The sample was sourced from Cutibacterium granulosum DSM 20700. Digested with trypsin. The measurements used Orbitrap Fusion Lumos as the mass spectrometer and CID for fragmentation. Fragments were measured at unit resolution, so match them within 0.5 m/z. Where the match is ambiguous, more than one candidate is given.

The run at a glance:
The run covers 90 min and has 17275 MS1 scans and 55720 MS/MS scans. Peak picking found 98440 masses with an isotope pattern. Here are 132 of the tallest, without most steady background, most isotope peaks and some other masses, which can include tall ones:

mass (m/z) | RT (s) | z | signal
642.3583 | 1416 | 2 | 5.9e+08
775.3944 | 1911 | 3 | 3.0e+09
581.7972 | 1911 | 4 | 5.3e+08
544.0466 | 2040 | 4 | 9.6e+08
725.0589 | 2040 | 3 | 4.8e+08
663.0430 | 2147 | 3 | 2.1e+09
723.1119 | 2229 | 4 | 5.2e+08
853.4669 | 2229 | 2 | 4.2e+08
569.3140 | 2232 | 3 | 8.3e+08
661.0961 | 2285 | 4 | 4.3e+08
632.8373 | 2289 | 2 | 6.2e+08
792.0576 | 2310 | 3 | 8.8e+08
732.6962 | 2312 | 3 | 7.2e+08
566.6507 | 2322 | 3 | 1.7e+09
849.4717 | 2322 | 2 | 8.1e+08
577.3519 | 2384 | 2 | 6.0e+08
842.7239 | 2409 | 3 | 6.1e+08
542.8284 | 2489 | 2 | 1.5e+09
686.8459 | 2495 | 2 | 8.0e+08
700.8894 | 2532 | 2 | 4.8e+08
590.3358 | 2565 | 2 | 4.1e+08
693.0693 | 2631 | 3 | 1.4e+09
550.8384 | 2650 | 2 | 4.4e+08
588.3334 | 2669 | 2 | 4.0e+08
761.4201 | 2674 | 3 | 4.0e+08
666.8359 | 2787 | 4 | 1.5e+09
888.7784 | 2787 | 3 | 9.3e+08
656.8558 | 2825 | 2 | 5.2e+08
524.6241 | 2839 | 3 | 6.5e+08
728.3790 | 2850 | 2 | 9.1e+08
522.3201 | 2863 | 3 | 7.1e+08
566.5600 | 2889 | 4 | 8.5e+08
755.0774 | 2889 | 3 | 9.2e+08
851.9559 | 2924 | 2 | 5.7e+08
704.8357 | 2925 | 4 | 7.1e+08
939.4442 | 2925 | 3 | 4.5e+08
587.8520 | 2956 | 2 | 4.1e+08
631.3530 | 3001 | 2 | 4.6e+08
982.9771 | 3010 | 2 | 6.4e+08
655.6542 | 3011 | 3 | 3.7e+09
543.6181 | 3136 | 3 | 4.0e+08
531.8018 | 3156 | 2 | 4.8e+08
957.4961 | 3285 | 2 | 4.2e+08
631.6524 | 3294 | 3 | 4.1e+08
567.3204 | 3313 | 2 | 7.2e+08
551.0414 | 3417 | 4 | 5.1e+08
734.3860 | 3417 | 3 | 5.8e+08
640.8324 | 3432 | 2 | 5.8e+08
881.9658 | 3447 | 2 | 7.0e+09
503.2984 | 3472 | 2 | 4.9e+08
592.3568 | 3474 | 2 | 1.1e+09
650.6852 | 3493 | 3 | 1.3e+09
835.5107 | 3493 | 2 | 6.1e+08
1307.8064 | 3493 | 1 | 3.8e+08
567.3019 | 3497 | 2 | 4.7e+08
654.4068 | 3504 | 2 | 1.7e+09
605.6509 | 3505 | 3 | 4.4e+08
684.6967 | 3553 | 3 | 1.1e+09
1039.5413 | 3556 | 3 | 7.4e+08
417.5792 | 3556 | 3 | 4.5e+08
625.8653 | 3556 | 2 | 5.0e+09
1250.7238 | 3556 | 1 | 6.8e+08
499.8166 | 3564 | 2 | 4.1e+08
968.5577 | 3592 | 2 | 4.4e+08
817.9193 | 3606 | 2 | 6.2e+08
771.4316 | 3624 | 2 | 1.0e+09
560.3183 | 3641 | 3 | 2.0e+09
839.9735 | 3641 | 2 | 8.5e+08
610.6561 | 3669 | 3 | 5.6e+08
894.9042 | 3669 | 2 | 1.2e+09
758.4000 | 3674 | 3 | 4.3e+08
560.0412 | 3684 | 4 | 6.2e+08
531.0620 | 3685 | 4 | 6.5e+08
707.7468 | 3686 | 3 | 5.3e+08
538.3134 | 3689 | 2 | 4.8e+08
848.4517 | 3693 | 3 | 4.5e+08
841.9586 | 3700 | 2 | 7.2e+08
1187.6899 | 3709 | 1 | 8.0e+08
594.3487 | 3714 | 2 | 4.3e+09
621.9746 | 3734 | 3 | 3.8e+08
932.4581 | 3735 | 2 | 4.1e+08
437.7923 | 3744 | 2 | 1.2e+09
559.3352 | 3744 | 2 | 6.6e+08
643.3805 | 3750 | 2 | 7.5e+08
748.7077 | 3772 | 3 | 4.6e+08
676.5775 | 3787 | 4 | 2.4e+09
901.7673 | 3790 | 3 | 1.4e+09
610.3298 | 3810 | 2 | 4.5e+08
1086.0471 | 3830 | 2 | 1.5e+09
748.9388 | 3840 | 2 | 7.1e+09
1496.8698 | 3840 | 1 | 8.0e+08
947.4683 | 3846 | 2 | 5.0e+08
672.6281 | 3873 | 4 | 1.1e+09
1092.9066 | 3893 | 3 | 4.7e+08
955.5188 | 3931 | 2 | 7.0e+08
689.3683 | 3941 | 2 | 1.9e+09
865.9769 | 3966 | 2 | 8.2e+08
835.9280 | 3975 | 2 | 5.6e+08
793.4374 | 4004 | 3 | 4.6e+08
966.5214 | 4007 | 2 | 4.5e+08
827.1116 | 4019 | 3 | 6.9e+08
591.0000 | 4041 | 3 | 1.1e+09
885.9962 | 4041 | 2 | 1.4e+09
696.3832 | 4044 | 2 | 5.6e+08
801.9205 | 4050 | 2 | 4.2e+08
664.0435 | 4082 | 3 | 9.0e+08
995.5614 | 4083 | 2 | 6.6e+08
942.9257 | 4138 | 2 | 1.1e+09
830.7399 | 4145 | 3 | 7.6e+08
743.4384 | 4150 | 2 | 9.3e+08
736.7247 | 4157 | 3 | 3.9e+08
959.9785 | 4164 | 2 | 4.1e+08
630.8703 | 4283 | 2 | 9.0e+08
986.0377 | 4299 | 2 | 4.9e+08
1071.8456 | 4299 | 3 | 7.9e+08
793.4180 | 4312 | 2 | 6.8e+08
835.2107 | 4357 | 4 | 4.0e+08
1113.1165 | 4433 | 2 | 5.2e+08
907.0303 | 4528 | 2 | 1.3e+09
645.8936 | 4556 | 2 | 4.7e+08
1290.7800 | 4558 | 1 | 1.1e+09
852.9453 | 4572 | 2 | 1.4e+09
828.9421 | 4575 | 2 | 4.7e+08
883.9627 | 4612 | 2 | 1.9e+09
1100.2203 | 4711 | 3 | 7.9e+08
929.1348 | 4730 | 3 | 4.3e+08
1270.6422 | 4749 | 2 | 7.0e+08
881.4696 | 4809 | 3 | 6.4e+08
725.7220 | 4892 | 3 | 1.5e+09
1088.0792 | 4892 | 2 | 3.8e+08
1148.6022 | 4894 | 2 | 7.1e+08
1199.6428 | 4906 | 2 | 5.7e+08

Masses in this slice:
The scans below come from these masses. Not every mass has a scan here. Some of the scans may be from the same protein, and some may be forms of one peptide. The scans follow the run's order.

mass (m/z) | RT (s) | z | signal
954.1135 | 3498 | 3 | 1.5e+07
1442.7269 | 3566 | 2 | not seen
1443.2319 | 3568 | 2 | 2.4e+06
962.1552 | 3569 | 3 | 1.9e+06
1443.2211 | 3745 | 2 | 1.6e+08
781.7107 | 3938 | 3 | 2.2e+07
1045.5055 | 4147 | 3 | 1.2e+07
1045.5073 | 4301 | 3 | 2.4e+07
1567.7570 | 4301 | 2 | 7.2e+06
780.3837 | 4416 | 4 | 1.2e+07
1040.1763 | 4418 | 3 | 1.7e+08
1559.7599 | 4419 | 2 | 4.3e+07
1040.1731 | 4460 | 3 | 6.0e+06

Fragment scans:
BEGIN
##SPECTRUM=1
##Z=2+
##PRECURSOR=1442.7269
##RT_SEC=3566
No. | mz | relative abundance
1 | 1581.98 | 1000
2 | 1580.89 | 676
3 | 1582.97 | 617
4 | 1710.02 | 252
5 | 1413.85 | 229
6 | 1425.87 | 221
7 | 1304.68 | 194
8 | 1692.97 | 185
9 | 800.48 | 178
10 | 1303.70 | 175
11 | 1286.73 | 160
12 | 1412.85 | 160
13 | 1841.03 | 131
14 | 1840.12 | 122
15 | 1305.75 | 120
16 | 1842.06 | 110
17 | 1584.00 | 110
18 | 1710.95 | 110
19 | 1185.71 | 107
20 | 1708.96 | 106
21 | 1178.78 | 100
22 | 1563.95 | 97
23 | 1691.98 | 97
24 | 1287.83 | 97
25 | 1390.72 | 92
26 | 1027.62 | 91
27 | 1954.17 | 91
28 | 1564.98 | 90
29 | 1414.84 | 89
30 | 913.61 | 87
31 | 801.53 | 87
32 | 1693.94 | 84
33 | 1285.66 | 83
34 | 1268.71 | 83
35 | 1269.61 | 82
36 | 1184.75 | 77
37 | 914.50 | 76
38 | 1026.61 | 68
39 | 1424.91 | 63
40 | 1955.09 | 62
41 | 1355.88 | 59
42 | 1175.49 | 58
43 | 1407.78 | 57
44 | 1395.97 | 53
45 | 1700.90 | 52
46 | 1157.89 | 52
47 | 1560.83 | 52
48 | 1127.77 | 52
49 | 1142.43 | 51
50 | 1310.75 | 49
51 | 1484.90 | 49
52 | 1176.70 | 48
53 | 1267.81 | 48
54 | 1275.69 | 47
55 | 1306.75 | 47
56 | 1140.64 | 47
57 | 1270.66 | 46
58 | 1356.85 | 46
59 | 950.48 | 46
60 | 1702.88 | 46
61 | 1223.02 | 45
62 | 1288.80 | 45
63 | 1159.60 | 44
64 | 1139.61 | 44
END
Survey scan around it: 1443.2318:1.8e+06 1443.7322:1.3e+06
Proposed peptides:
  LSTQVGANC(+57.02)LMQPAGGN(+0.98)GTLLGGASGVAPGK (0.80)
From: Alanine dehydrogenase (H641_02918, U1F0M3), if the peptide is right
Annotation: 800.48 -> y10 | 913.61 -> y11 | 1127.77 -> y13 | 1184.75 -> y14 | 1413.85 -> y17 | 1484.90 -> y18 | 1581.98 -> y19 | 1710.02 -> y20 | 1841.03 -> y21 | 1954.17 -> y22 | 1178.78 -> y26 2+ | 1303.70 -> b12 | 1700.90 -> b17 | 1395.97 -> y17-H2O | 1563.95 -> y19-H2O | 1691.98 -> y20-H2O | 1692.97 -> y20-NH3 | 1027.62 -> b10-NH3 | 1285.66 -> b12-H2O | 1286.73 -> b12-NH3 | 1275.69 -> a12 | 801.53 -> y10 13C | 1287.83 -> b12-NH3 13C | 1414.84 -> y17 13C | 1564.98 -> y19-H2O 13C | 1582.97 -> y19 13C | 1693.94 -> y20-NH3 13C | 1710.95 -> y20 13C | 1842.06 -> y21 13C

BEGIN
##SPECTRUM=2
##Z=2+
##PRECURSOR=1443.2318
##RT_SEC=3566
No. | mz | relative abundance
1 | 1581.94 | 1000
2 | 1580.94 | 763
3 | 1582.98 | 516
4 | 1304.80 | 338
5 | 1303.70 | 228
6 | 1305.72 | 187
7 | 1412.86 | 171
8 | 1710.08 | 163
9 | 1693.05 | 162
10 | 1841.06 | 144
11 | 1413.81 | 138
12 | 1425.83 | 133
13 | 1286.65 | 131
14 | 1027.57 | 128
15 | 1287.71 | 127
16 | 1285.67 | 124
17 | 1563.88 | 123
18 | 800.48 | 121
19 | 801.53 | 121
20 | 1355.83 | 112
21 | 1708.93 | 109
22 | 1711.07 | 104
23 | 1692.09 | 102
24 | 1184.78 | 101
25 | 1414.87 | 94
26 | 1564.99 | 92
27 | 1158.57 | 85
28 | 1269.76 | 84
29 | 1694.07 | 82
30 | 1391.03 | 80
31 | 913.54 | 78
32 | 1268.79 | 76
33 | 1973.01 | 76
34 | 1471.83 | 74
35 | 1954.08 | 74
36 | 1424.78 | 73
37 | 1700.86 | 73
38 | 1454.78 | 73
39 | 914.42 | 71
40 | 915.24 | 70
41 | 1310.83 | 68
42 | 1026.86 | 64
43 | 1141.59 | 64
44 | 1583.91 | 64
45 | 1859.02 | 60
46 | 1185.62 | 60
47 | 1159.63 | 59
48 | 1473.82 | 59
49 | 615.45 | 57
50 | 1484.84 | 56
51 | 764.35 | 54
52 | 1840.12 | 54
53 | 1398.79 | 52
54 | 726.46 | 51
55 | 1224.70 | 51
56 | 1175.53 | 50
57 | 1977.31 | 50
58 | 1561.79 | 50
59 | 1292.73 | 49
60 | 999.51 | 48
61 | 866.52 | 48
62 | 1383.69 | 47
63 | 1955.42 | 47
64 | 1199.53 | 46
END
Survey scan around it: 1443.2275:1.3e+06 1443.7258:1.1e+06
Proposed peptides:
  LSTQVGANC(+57.02)LMQPAGGN(+0.98)GTLLGGASGVAPGK selected as M+1 (0.85)
From: Alanine dehydrogenase (H641_02918, U1F0M3)
Annotation: 615.45 -> y7 | 800.48 -> y10 | 1026.86 -> y12 | 1184.78 -> y14 | 1413.81 -> y17 | 1484.84 -> y18 | 1581.94 -> y19 | 1710.08 -> y20 | 1841.06 -> y21 | 1175.53 -> b11 | 1303.70 -> b12 | 1471.83 -> b14 | 1700.86 -> b17 | 1859.02 -> b19 | 726.46 -> y9-NH3 | 1563.88 -> y19-H2O | 1693.05 -> y20-NH3 | 1027.57 -> b10-NH3 | 1158.57 -> b11-NH3 | 1285.67 -> b12-H2O | 1286.65 -> b12-NH3 | 1383.69 -> b13-NH3 | 1454.78 -> b14-NH3 | 1159.63 -> b11-NH3 13C | 1185.62 -> y14 13C | 1287.71 -> b12-NH3 13C | 1414.87 -> y17 13C | 1564.99 -> y19-H2O 13C | 1582.98 -> y19 13C | 1694.07 -> y20-NH3 13C | 1711.07 -> y20 13C

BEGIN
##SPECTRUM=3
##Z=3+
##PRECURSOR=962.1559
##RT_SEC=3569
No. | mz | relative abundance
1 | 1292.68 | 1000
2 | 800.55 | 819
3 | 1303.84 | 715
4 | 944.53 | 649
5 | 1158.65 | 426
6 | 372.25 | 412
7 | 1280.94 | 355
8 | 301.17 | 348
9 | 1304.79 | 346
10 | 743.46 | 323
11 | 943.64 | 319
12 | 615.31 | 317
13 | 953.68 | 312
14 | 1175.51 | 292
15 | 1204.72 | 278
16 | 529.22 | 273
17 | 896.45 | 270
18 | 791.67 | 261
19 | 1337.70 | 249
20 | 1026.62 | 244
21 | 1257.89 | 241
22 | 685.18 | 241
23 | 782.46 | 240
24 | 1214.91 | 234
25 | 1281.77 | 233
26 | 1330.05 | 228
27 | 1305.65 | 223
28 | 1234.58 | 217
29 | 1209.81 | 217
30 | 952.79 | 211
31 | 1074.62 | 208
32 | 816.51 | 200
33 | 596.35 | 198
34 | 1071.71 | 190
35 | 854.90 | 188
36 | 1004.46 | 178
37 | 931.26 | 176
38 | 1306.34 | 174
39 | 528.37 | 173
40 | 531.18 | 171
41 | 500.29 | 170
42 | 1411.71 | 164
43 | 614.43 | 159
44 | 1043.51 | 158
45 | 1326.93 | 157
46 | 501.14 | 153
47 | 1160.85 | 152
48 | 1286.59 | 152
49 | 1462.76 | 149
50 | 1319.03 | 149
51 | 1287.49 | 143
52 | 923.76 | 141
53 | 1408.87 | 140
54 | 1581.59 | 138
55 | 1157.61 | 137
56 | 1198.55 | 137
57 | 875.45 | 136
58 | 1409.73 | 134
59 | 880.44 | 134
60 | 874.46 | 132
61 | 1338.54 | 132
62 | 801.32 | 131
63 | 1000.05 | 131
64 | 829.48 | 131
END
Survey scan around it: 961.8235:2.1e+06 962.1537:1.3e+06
Proposed peptides:
  LSTQVGANC(+57.02)LMQPAGGN(+0.98)GTLLGGASGVAPGK (0.80)
  LSTQVGANC(+57.02)LMQPAGGNGTLLGGASGVAPGK selected as M+1 (0.10)
The extra dalton could be deamidation or an isotope peak.
From: Alanine dehydrogenase (H641_02918, U1F0M3)
Annotation for the leading candidate: 301.17 -> y3 | 372.25 -> y4 | 528.37 -> y6 | 615.31 -> y7 | 743.46 -> y9 | 800.55 -> y10 | 1026.62 -> y12 | 791.67 -> y19 2+ | 529.22 -> b5 | 931.26 -> b9 | 1175.51 -> b11 | 1303.84 -> b12 | 1071.71 -> b22 2+ | 896.45 -> y11-NH3 | 1157.61 -> b11-H2O | 1158.65 -> b11-NH3 | 1286.59 -> b12-NH3 | 1198.55 -> b26-H2O 2+ | 782.46 -> y10-H2O or y19-H2O 2+ | 1287.49 -> b12-NH3 13C | 1304.79 -> b12 13C

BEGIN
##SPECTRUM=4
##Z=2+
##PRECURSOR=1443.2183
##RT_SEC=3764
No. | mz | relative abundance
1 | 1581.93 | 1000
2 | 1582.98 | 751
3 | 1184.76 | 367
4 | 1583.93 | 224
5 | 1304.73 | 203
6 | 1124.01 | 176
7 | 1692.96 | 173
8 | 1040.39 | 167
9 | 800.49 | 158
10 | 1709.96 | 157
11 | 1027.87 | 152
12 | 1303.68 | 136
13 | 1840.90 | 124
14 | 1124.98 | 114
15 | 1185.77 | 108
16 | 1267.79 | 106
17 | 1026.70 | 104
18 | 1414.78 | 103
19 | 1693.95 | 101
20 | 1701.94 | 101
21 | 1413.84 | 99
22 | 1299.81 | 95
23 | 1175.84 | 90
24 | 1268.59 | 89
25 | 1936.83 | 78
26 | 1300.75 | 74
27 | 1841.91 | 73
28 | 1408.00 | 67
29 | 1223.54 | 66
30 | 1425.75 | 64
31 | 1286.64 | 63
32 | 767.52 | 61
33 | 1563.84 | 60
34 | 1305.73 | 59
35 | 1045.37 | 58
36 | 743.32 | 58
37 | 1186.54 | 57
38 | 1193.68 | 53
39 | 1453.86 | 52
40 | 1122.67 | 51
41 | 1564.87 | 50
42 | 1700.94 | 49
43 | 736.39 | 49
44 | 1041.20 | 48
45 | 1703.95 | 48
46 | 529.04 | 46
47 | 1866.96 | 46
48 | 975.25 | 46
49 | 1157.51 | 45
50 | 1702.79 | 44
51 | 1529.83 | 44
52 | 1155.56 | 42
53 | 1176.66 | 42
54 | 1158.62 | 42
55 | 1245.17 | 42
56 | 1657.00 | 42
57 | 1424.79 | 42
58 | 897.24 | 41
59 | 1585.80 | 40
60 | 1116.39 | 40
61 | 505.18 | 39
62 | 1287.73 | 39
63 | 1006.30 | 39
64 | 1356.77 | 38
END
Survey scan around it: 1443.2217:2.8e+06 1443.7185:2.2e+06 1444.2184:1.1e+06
Proposed peptides:
  LSTQVGAN(+0.98)C(+57.02)LMQPAGGN(+0.98)GTLLGGASGVAPGK (0.45)
  LSTQVGANC(+57.02)LMQPAGGN(+0.98)GTLLGGASGVAPGK selected as M+1 (0.20)
  LSTQ(+0.98)VGANC(+57.02)LMQPAGGN(+0.98)GTLLGGASGVAPGK (0.15)
From: Alanine dehydrogenase (H641_02918, U1F0M3)
Annotation for the leading candidate: 800.49 -> y10 | 1026.70 -> y12 | 1184.76 -> y14 | 1299.81 -> y15 | 1356.77 -> y16 | 1413.84 -> y17 | 1581.93 -> y19 | 1709.96 -> y20 | 1840.90 -> y21 | 1176.66 -> b11 | 1304.73 -> b12 | 1529.83 -> b15 | 1701.94 -> b17 | 1563.84 -> y19-H2O | 1692.96 -> y20-NH3 | 1286.64 -> b12-H2O | 1185.77 -> y14 13C | 1300.75 -> y15 13C | 1305.73 -> b12 13C | 1414.78 -> y17 13C | 1582.98 -> y19 13C | 1693.95 -> y20-NH3 13C | 1702.79 -> b17 13C

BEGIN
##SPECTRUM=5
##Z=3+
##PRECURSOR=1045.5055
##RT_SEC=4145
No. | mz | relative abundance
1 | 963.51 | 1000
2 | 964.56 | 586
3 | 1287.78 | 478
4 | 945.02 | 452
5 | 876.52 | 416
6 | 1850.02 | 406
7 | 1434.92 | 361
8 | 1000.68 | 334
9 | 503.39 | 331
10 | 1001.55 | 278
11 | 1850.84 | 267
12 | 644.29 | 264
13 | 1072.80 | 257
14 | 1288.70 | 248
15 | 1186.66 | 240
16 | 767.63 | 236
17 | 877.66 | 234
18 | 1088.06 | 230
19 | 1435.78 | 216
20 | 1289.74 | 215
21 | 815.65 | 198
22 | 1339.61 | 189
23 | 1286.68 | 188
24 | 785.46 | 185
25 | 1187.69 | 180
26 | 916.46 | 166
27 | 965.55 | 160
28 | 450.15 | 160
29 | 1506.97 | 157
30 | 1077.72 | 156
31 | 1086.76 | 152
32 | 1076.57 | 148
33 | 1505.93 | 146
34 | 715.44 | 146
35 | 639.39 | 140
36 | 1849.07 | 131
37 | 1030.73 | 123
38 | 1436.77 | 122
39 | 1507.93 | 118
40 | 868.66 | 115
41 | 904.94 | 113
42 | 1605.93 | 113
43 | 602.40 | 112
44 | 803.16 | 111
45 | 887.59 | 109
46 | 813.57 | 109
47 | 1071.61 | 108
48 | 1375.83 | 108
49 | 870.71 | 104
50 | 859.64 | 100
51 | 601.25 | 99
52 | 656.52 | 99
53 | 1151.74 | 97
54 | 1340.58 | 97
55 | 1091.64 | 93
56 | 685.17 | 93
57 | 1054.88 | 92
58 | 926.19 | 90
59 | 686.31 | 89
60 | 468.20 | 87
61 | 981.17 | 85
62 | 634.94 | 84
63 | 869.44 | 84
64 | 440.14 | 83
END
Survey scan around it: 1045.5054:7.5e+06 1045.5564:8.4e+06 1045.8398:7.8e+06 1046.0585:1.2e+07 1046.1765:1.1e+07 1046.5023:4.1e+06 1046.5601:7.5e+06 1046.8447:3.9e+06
Proposed peptides:
  GVTSIAYETVEMDDHSLPLLSPM(+15.99)SEIAGR (0.90)
From: Alanine dehydrogenase (H641_02918, U1F0M3)
Annotation: 876.52 -> y8 | 963.51 -> y9 | 1076.57 -> y10 | 1286.68 -> y12 | 1339.61 -> y24 2+ | 868.66 -> b16 2+ | 1849.07 -> b17 | 1086.76 -> b20 2+ | 1077.72 -> b20-H2O 2+ | 877.66 -> y8 13C | 964.56 -> y9 13C

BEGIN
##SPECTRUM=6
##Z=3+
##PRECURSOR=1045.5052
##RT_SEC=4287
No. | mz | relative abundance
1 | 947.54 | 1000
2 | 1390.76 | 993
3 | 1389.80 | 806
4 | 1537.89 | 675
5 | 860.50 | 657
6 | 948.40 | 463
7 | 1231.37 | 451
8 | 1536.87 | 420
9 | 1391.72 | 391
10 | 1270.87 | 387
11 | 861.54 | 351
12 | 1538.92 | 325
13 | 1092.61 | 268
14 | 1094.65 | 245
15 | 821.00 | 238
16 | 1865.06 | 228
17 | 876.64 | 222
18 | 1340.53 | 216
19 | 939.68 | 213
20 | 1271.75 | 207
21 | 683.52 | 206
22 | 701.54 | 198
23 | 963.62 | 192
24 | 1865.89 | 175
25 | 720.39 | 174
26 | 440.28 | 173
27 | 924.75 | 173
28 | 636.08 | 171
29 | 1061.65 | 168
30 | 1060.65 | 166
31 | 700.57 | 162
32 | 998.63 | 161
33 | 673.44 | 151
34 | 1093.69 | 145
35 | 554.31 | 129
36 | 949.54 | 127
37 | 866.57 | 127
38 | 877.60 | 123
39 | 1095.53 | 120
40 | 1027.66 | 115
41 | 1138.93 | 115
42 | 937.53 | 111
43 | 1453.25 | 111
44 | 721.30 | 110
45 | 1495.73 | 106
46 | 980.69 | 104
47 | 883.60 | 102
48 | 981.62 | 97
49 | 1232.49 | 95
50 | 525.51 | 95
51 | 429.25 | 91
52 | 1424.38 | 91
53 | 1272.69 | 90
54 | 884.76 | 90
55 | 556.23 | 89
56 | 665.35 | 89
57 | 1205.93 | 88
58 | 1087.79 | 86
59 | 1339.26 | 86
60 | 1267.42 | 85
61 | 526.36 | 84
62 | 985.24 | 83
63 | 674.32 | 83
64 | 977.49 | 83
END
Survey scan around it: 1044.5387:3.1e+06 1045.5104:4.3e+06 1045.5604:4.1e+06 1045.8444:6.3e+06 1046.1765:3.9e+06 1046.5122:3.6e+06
Proposed peptides:
  GVTSIAYETVEM(+15.99)DDHSLPLLSPMSEIAGR (0.90)
From: Alanine dehydrogenase (H641_02918, U1F0M3)
Annotation: 860.50 -> y8 | 947.54 -> y9 | 1060.65 -> y10 | 1270.87 -> y12 | 636.08 -> y12 2+ | 1339.26 -> y24 2+ | 876.64 -> b16 2+ | 1865.06 -> b17 | 1094.65 -> b20 2+ | 440.28 -> b5-H2O | 861.54 -> y8 13C | 948.40 -> y9 13C | 1271.75 -> y12 13C | 1865.89 -> b17 13C

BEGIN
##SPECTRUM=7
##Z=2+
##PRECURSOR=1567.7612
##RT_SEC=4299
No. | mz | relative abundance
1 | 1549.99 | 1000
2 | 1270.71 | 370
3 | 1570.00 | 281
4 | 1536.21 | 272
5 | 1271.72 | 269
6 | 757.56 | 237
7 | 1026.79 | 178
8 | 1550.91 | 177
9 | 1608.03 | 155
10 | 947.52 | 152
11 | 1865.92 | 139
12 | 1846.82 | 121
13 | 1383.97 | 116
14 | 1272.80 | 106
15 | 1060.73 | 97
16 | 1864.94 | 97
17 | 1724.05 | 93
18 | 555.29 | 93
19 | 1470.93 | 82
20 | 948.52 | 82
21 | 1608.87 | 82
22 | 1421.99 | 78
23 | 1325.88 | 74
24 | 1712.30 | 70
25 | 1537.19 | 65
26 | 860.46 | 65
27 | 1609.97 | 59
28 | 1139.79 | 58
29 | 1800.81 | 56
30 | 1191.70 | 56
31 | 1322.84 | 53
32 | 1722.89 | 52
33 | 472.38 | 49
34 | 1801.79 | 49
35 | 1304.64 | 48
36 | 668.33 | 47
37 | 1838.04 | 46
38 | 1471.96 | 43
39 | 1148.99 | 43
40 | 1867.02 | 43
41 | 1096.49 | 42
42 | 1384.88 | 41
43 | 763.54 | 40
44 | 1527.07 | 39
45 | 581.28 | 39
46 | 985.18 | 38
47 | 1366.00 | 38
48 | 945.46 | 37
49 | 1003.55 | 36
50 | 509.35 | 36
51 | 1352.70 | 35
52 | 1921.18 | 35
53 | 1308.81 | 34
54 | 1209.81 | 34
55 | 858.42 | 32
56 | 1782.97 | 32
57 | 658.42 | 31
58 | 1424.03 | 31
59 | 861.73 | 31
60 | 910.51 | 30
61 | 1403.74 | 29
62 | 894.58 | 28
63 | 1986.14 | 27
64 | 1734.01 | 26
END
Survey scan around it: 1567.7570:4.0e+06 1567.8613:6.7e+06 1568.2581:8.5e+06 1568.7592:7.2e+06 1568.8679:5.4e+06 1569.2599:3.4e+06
Same neutral mass as scan 6, at another charge and at about the same time. Recurring here: scan 6's b17, y8, y9, y10 and y12.
Proposed peptides:
  GVTSIAYETVEM(+15.99)DDHSLPLLSPMSEIAGR (0.90)
From: Alanine dehydrogenase (H641_02918, U1F0M3)
Annotation: 763.54 -> y7 | 860.46 -> y8 | 947.52 -> y9 | 1060.73 -> y10 | 1270.71 -> y12 | 1383.97 -> y13 | 1470.93 -> y14 | 1608.03 -> y15 | 1722.89 -> y16 | 1838.04 -> y17 | 1864.94 -> b17 | 1366.00 -> y13-H2O | 1003.55 -> b10-H2O | 1734.01 -> b16-H2O | 1846.82 -> b17-H2O | 894.58 -> a9 | 948.52 -> y9 13C | 1271.72 -> y12 13C | 1471.96 -> y14 13C | 1608.87 -> y15 13C

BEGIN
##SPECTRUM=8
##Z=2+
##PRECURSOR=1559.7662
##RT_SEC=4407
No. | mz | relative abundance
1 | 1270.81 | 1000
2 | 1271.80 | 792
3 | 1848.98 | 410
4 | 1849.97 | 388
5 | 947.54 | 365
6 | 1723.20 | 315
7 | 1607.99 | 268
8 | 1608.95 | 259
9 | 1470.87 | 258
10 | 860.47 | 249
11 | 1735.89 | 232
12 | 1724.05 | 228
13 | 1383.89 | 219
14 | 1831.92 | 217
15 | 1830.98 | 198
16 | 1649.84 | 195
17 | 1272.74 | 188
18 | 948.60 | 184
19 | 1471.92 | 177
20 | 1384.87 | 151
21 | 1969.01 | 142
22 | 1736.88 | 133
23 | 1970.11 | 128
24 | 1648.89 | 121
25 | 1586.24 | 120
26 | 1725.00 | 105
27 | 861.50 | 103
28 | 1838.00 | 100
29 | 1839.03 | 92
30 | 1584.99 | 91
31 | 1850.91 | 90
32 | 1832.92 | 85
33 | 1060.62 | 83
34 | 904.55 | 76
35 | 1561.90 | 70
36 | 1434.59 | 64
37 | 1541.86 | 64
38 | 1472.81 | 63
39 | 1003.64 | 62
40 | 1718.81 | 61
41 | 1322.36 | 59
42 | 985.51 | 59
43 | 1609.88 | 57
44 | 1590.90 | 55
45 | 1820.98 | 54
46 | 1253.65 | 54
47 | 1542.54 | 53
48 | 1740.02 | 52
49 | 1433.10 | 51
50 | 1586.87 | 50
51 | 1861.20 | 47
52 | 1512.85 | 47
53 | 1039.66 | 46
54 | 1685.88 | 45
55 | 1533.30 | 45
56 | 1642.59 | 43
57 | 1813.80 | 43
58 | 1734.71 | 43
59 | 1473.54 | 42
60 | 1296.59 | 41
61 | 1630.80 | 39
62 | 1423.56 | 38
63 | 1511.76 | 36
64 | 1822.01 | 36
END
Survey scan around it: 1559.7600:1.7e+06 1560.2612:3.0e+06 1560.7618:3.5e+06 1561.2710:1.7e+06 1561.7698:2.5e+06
Relative to scan 6, this peptide measures about 15.98 Da lighter. Shared peaks include scan 6's y8, y9, y10 and y12. Shifted by that mass: that scan's b17 to 1848.98.
Proposed peptides:
  GVTSIAYETVEMDDHSLPLLSPMSEIAGR (0.90)
From: Alanine dehydrogenase (H641_02918, U1F0M3)
Annotation: 860.47 -> y8 | 947.54 -> y9 | 1060.62 -> y10 | 1270.81 -> y12 | 1383.89 -> y13 | 1470.87 -> y14 | 1607.99 -> y15 | 1723.20 -> y16 | 1838.00 -> y17 | 1969.01 -> y18 | 1511.76 -> b14 | 1648.89 -> b15 | 1735.89 -> b16 | 1848.98 -> b17 | 1590.90 -> y15-NH3 | 904.55 -> b9-H2O | 1003.64 -> b10-H2O | 1630.80 -> b15-H2O | 1718.81 -> b16-NH3 | 1830.98 -> b17-H2O | 861.50 -> y8 13C | 948.60 -> y9 13C | 1271.80 -> y12 13C | 1384.87 -> y13 13C | 1471.92 -> y14 13C | 1608.95 -> y15 13C | 1724.05 -> y16 13C | 1736.88 -> b16 13C | 1831.92 -> b17-H2O 13C | 1839.03 -> y17 13C | 1849.97 -> b17 13C | 1970.11 -> y18 13C

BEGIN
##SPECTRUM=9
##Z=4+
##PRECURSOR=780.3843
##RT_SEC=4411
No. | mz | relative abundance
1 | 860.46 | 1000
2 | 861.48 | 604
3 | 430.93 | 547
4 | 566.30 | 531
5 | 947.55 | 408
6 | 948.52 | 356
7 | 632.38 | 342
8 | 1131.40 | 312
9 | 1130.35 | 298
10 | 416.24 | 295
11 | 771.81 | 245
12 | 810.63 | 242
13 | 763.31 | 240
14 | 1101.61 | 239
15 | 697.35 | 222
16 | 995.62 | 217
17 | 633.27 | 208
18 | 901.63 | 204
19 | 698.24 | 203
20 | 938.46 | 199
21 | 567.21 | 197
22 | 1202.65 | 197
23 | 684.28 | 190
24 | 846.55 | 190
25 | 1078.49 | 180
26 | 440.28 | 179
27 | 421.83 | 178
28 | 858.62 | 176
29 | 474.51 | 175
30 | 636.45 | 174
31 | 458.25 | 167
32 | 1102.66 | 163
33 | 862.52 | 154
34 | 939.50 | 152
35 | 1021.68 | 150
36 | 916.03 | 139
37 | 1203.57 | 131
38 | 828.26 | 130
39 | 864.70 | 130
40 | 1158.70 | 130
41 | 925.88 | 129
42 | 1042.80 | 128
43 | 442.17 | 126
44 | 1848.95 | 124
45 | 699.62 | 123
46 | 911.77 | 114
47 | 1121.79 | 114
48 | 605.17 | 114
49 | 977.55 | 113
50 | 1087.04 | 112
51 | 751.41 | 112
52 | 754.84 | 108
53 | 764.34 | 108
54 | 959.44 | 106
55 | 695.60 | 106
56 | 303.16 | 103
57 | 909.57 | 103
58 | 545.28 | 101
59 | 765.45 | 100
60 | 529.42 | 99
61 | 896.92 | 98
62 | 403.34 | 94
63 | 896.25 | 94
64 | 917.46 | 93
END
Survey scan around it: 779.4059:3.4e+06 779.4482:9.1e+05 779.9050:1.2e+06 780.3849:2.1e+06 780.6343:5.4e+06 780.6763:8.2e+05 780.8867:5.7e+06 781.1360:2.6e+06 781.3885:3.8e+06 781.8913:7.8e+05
The same neutral mass as scan 8, in a different charge state and at about the same time. The peaks in common include scan 8's b17, y8 and y9.
Proposed peptides:
  GVTSIAYETVEMDDHSLPLLSPMSEIAGR (0.90)
From: Alanine dehydrogenase (H641_02918, U1F0M3)
Annotation: 303.16 -> y3 | 416.24 -> y4 | 545.28 -> y5 | 632.38 -> y6 | 763.31 -> y7 | 860.46 -> y8 | 430.93 -> y8 2+ | 947.55 -> y9 | 474.51 -> y9 2+ | 925.88 -> y25 3+ | 458.25 -> b5 | 529.42 -> b6 | 1848.95 -> b17 | 1130.35 -> b21 2+ | 440.28 -> b5-H2O | 916.03 -> b17-H2O 2+ | 764.34 -> y7 13C | 861.48 -> y8 13C

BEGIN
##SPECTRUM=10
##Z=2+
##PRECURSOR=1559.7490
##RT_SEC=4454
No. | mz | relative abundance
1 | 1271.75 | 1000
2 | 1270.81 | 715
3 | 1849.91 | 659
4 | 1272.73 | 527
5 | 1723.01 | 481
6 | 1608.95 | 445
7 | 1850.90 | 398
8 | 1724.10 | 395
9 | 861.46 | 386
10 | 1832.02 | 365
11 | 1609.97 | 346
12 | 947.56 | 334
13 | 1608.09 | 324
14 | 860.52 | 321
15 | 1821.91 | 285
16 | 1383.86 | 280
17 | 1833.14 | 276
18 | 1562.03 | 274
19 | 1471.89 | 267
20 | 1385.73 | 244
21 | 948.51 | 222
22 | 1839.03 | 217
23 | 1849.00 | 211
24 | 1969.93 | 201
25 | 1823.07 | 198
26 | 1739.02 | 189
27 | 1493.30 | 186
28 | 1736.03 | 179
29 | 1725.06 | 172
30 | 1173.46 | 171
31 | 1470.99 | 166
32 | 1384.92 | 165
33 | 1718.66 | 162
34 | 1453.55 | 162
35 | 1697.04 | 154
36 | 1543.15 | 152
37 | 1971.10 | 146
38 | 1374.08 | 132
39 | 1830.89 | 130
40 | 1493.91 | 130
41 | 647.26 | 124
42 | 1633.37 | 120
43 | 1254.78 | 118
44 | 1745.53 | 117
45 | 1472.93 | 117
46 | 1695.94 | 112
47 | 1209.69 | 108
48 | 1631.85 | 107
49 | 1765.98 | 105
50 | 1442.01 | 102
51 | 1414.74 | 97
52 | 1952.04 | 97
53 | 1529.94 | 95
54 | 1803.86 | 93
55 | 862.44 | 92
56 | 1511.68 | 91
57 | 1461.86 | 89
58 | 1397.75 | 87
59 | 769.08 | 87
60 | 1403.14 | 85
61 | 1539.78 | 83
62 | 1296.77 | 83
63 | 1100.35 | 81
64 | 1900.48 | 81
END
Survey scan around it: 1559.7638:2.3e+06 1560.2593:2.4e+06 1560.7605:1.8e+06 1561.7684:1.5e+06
Same neutral mass as scan 9, in a different charge state. Recurring here: that scan's b17, y8 and y9.
Proposed peptides:
  GVTSIAYETVEMDDHSLPLLSPMSEIAGR (0.90)
From: Alanine dehydrogenase (H641_02918, U1F0M3)
Annotation: 860.52 -> y8 | 947.56 -> y9 | 1270.81 -> y12 | 1383.86 -> y13 | 1470.99 -> y14 | 1608.09 -> y15 | 1723.01 -> y16 | 1511.68 -> b14 | 1849.00 -> b17 | 1952.04 -> y18-NH3 | 1830.89 -> b17-H2O | 948.51 -> y9 13C | 1384.92 -> y13 13C | 1724.10 -> y16 13C

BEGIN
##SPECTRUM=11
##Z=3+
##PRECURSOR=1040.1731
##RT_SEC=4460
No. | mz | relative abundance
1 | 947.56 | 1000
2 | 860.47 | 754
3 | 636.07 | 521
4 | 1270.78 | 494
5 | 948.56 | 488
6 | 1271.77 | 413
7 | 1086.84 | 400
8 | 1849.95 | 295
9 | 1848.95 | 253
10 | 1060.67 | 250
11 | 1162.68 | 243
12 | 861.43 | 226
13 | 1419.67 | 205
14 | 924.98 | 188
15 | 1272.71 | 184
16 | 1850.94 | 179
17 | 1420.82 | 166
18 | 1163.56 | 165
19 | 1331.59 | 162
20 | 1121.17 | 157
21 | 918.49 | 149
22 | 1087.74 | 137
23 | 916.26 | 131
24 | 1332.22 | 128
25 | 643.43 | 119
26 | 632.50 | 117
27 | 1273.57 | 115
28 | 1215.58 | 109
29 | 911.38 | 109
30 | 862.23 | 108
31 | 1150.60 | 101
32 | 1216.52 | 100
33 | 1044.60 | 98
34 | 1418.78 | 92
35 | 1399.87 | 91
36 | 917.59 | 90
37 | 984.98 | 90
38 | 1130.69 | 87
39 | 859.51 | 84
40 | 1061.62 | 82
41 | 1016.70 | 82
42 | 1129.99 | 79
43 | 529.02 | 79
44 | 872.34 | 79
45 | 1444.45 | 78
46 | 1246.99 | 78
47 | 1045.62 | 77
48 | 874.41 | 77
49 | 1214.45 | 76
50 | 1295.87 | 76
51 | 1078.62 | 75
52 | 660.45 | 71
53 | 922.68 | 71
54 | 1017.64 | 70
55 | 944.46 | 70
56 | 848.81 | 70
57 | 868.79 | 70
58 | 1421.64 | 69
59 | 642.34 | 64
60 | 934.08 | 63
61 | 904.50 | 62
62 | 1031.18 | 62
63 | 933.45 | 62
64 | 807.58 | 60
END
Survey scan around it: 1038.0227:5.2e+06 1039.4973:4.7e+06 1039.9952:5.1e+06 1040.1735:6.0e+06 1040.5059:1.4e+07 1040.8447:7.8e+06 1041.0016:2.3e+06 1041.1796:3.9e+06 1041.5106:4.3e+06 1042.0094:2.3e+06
The same neutral mass as scan 9, at another charge. The peaks in common include scan 9's b17, b21 2+, y6, y8 and y9.
Proposed peptides:
  GVTSIAYETVEMDDHSLPLLSPMSEIAGR (0.90)
From: Alanine dehydrogenase (H641_02918, U1F0M3)
Annotation: 632.50 -> y6 | 860.47 -> y8 | 947.56 -> y9 | 1060.67 -> y10 | 1270.78 -> y12 | 636.07 -> y12 2+ | 984.98 -> y18 2+ | 1214.45 -> y22 2+ | 1295.87 -> y23 2+ | 1331.59 -> y24 2+ | 922.68 -> b9 | 1150.60 -> b11 | 868.79 -> b16 2+ | 1848.95 -> b17 | 924.98 -> b17 2+ | 1086.84 -> b20 2+ | 1129.99 -> b21 2+ | 1444.45 -> b27 2+ | 904.50 -> b9-H2O | 859.51 -> b16-H2O 2+ | 916.26 -> b17-H2O 2+ | 1121.17 -> b21-H2O 2+ | 1399.87 -> b26-H2O 2+ | 861.43 -> y8 13C | 948.56 -> y9 13C | 1061.62 -> y10 13C | 1271.77 -> y12 13C | 1849.95 -> b17 13C

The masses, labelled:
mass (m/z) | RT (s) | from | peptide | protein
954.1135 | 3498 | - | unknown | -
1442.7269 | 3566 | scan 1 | LSTQVGANC(+57.02)LMQPAGGN(+0.98)GTLLGGASGVAPGK (uncertain) | Alanine dehydrogenase (U1F0M3), if the peptide is right
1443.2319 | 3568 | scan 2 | LSTQVGANC(+57.02)LMQPAGGN(+0.98)GTLLGGASGVAPGK selected as M+1 | Alanine dehydrogenase (U1F0M3)
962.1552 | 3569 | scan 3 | LSTQVGANC(+57.02)LMQPAGGN(+0.98)GTLLGGASGVAPGK (uncertain) | Alanine dehydrogenase (U1F0M3)
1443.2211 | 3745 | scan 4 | LSTQVGAN(+0.98)C(+57.02)LMQPAGGN(+0.98)GTLLGGASGVAPGK (modification uncertain) | Alanine dehydrogenase (U1F0M3)
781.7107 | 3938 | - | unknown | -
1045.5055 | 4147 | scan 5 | GVTSIAYETVEMDDHSLPLLSPM(+15.99)SEIAGR | Alanine dehydrogenase (U1F0M3)
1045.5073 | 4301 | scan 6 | GVTSIAYETVEM(+15.99)DDHSLPLLSPMSEIAGR | Alanine dehydrogenase (U1F0M3)
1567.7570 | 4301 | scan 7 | GVTSIAYETVEM(+15.99)DDHSLPLLSPMSEIAGR | Alanine dehydrogenase (U1F0M3)
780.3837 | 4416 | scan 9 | GVTSIAYETVEMDDHSLPLLSPMSEIAGR | Alanine dehydrogenase (U1F0M3)
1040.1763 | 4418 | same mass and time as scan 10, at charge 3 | GVTSIAYETVEMDDHSLPLLSPMSEIAGR | Alanine dehydrogenase (U1F0M3)
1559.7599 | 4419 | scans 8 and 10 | GVTSIAYETVEMDDHSLPLLSPMSEIAGR | Alanine dehydrogenase (U1F0M3)
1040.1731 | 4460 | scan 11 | GVTSIAYETVEMDDHSLPLLSPMSEIAGR | Alanine dehydrogenase (U1F0M3)

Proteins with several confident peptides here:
- Scans 2, 3, 4, 5, 6, 7, 8, 9, 10 and 11: 2 peptides of Alanine dehydrogenase (H641_02918, U1F0M3). These scans cover residues 111-170 of its 371 residues. Scan 1 may belong here too.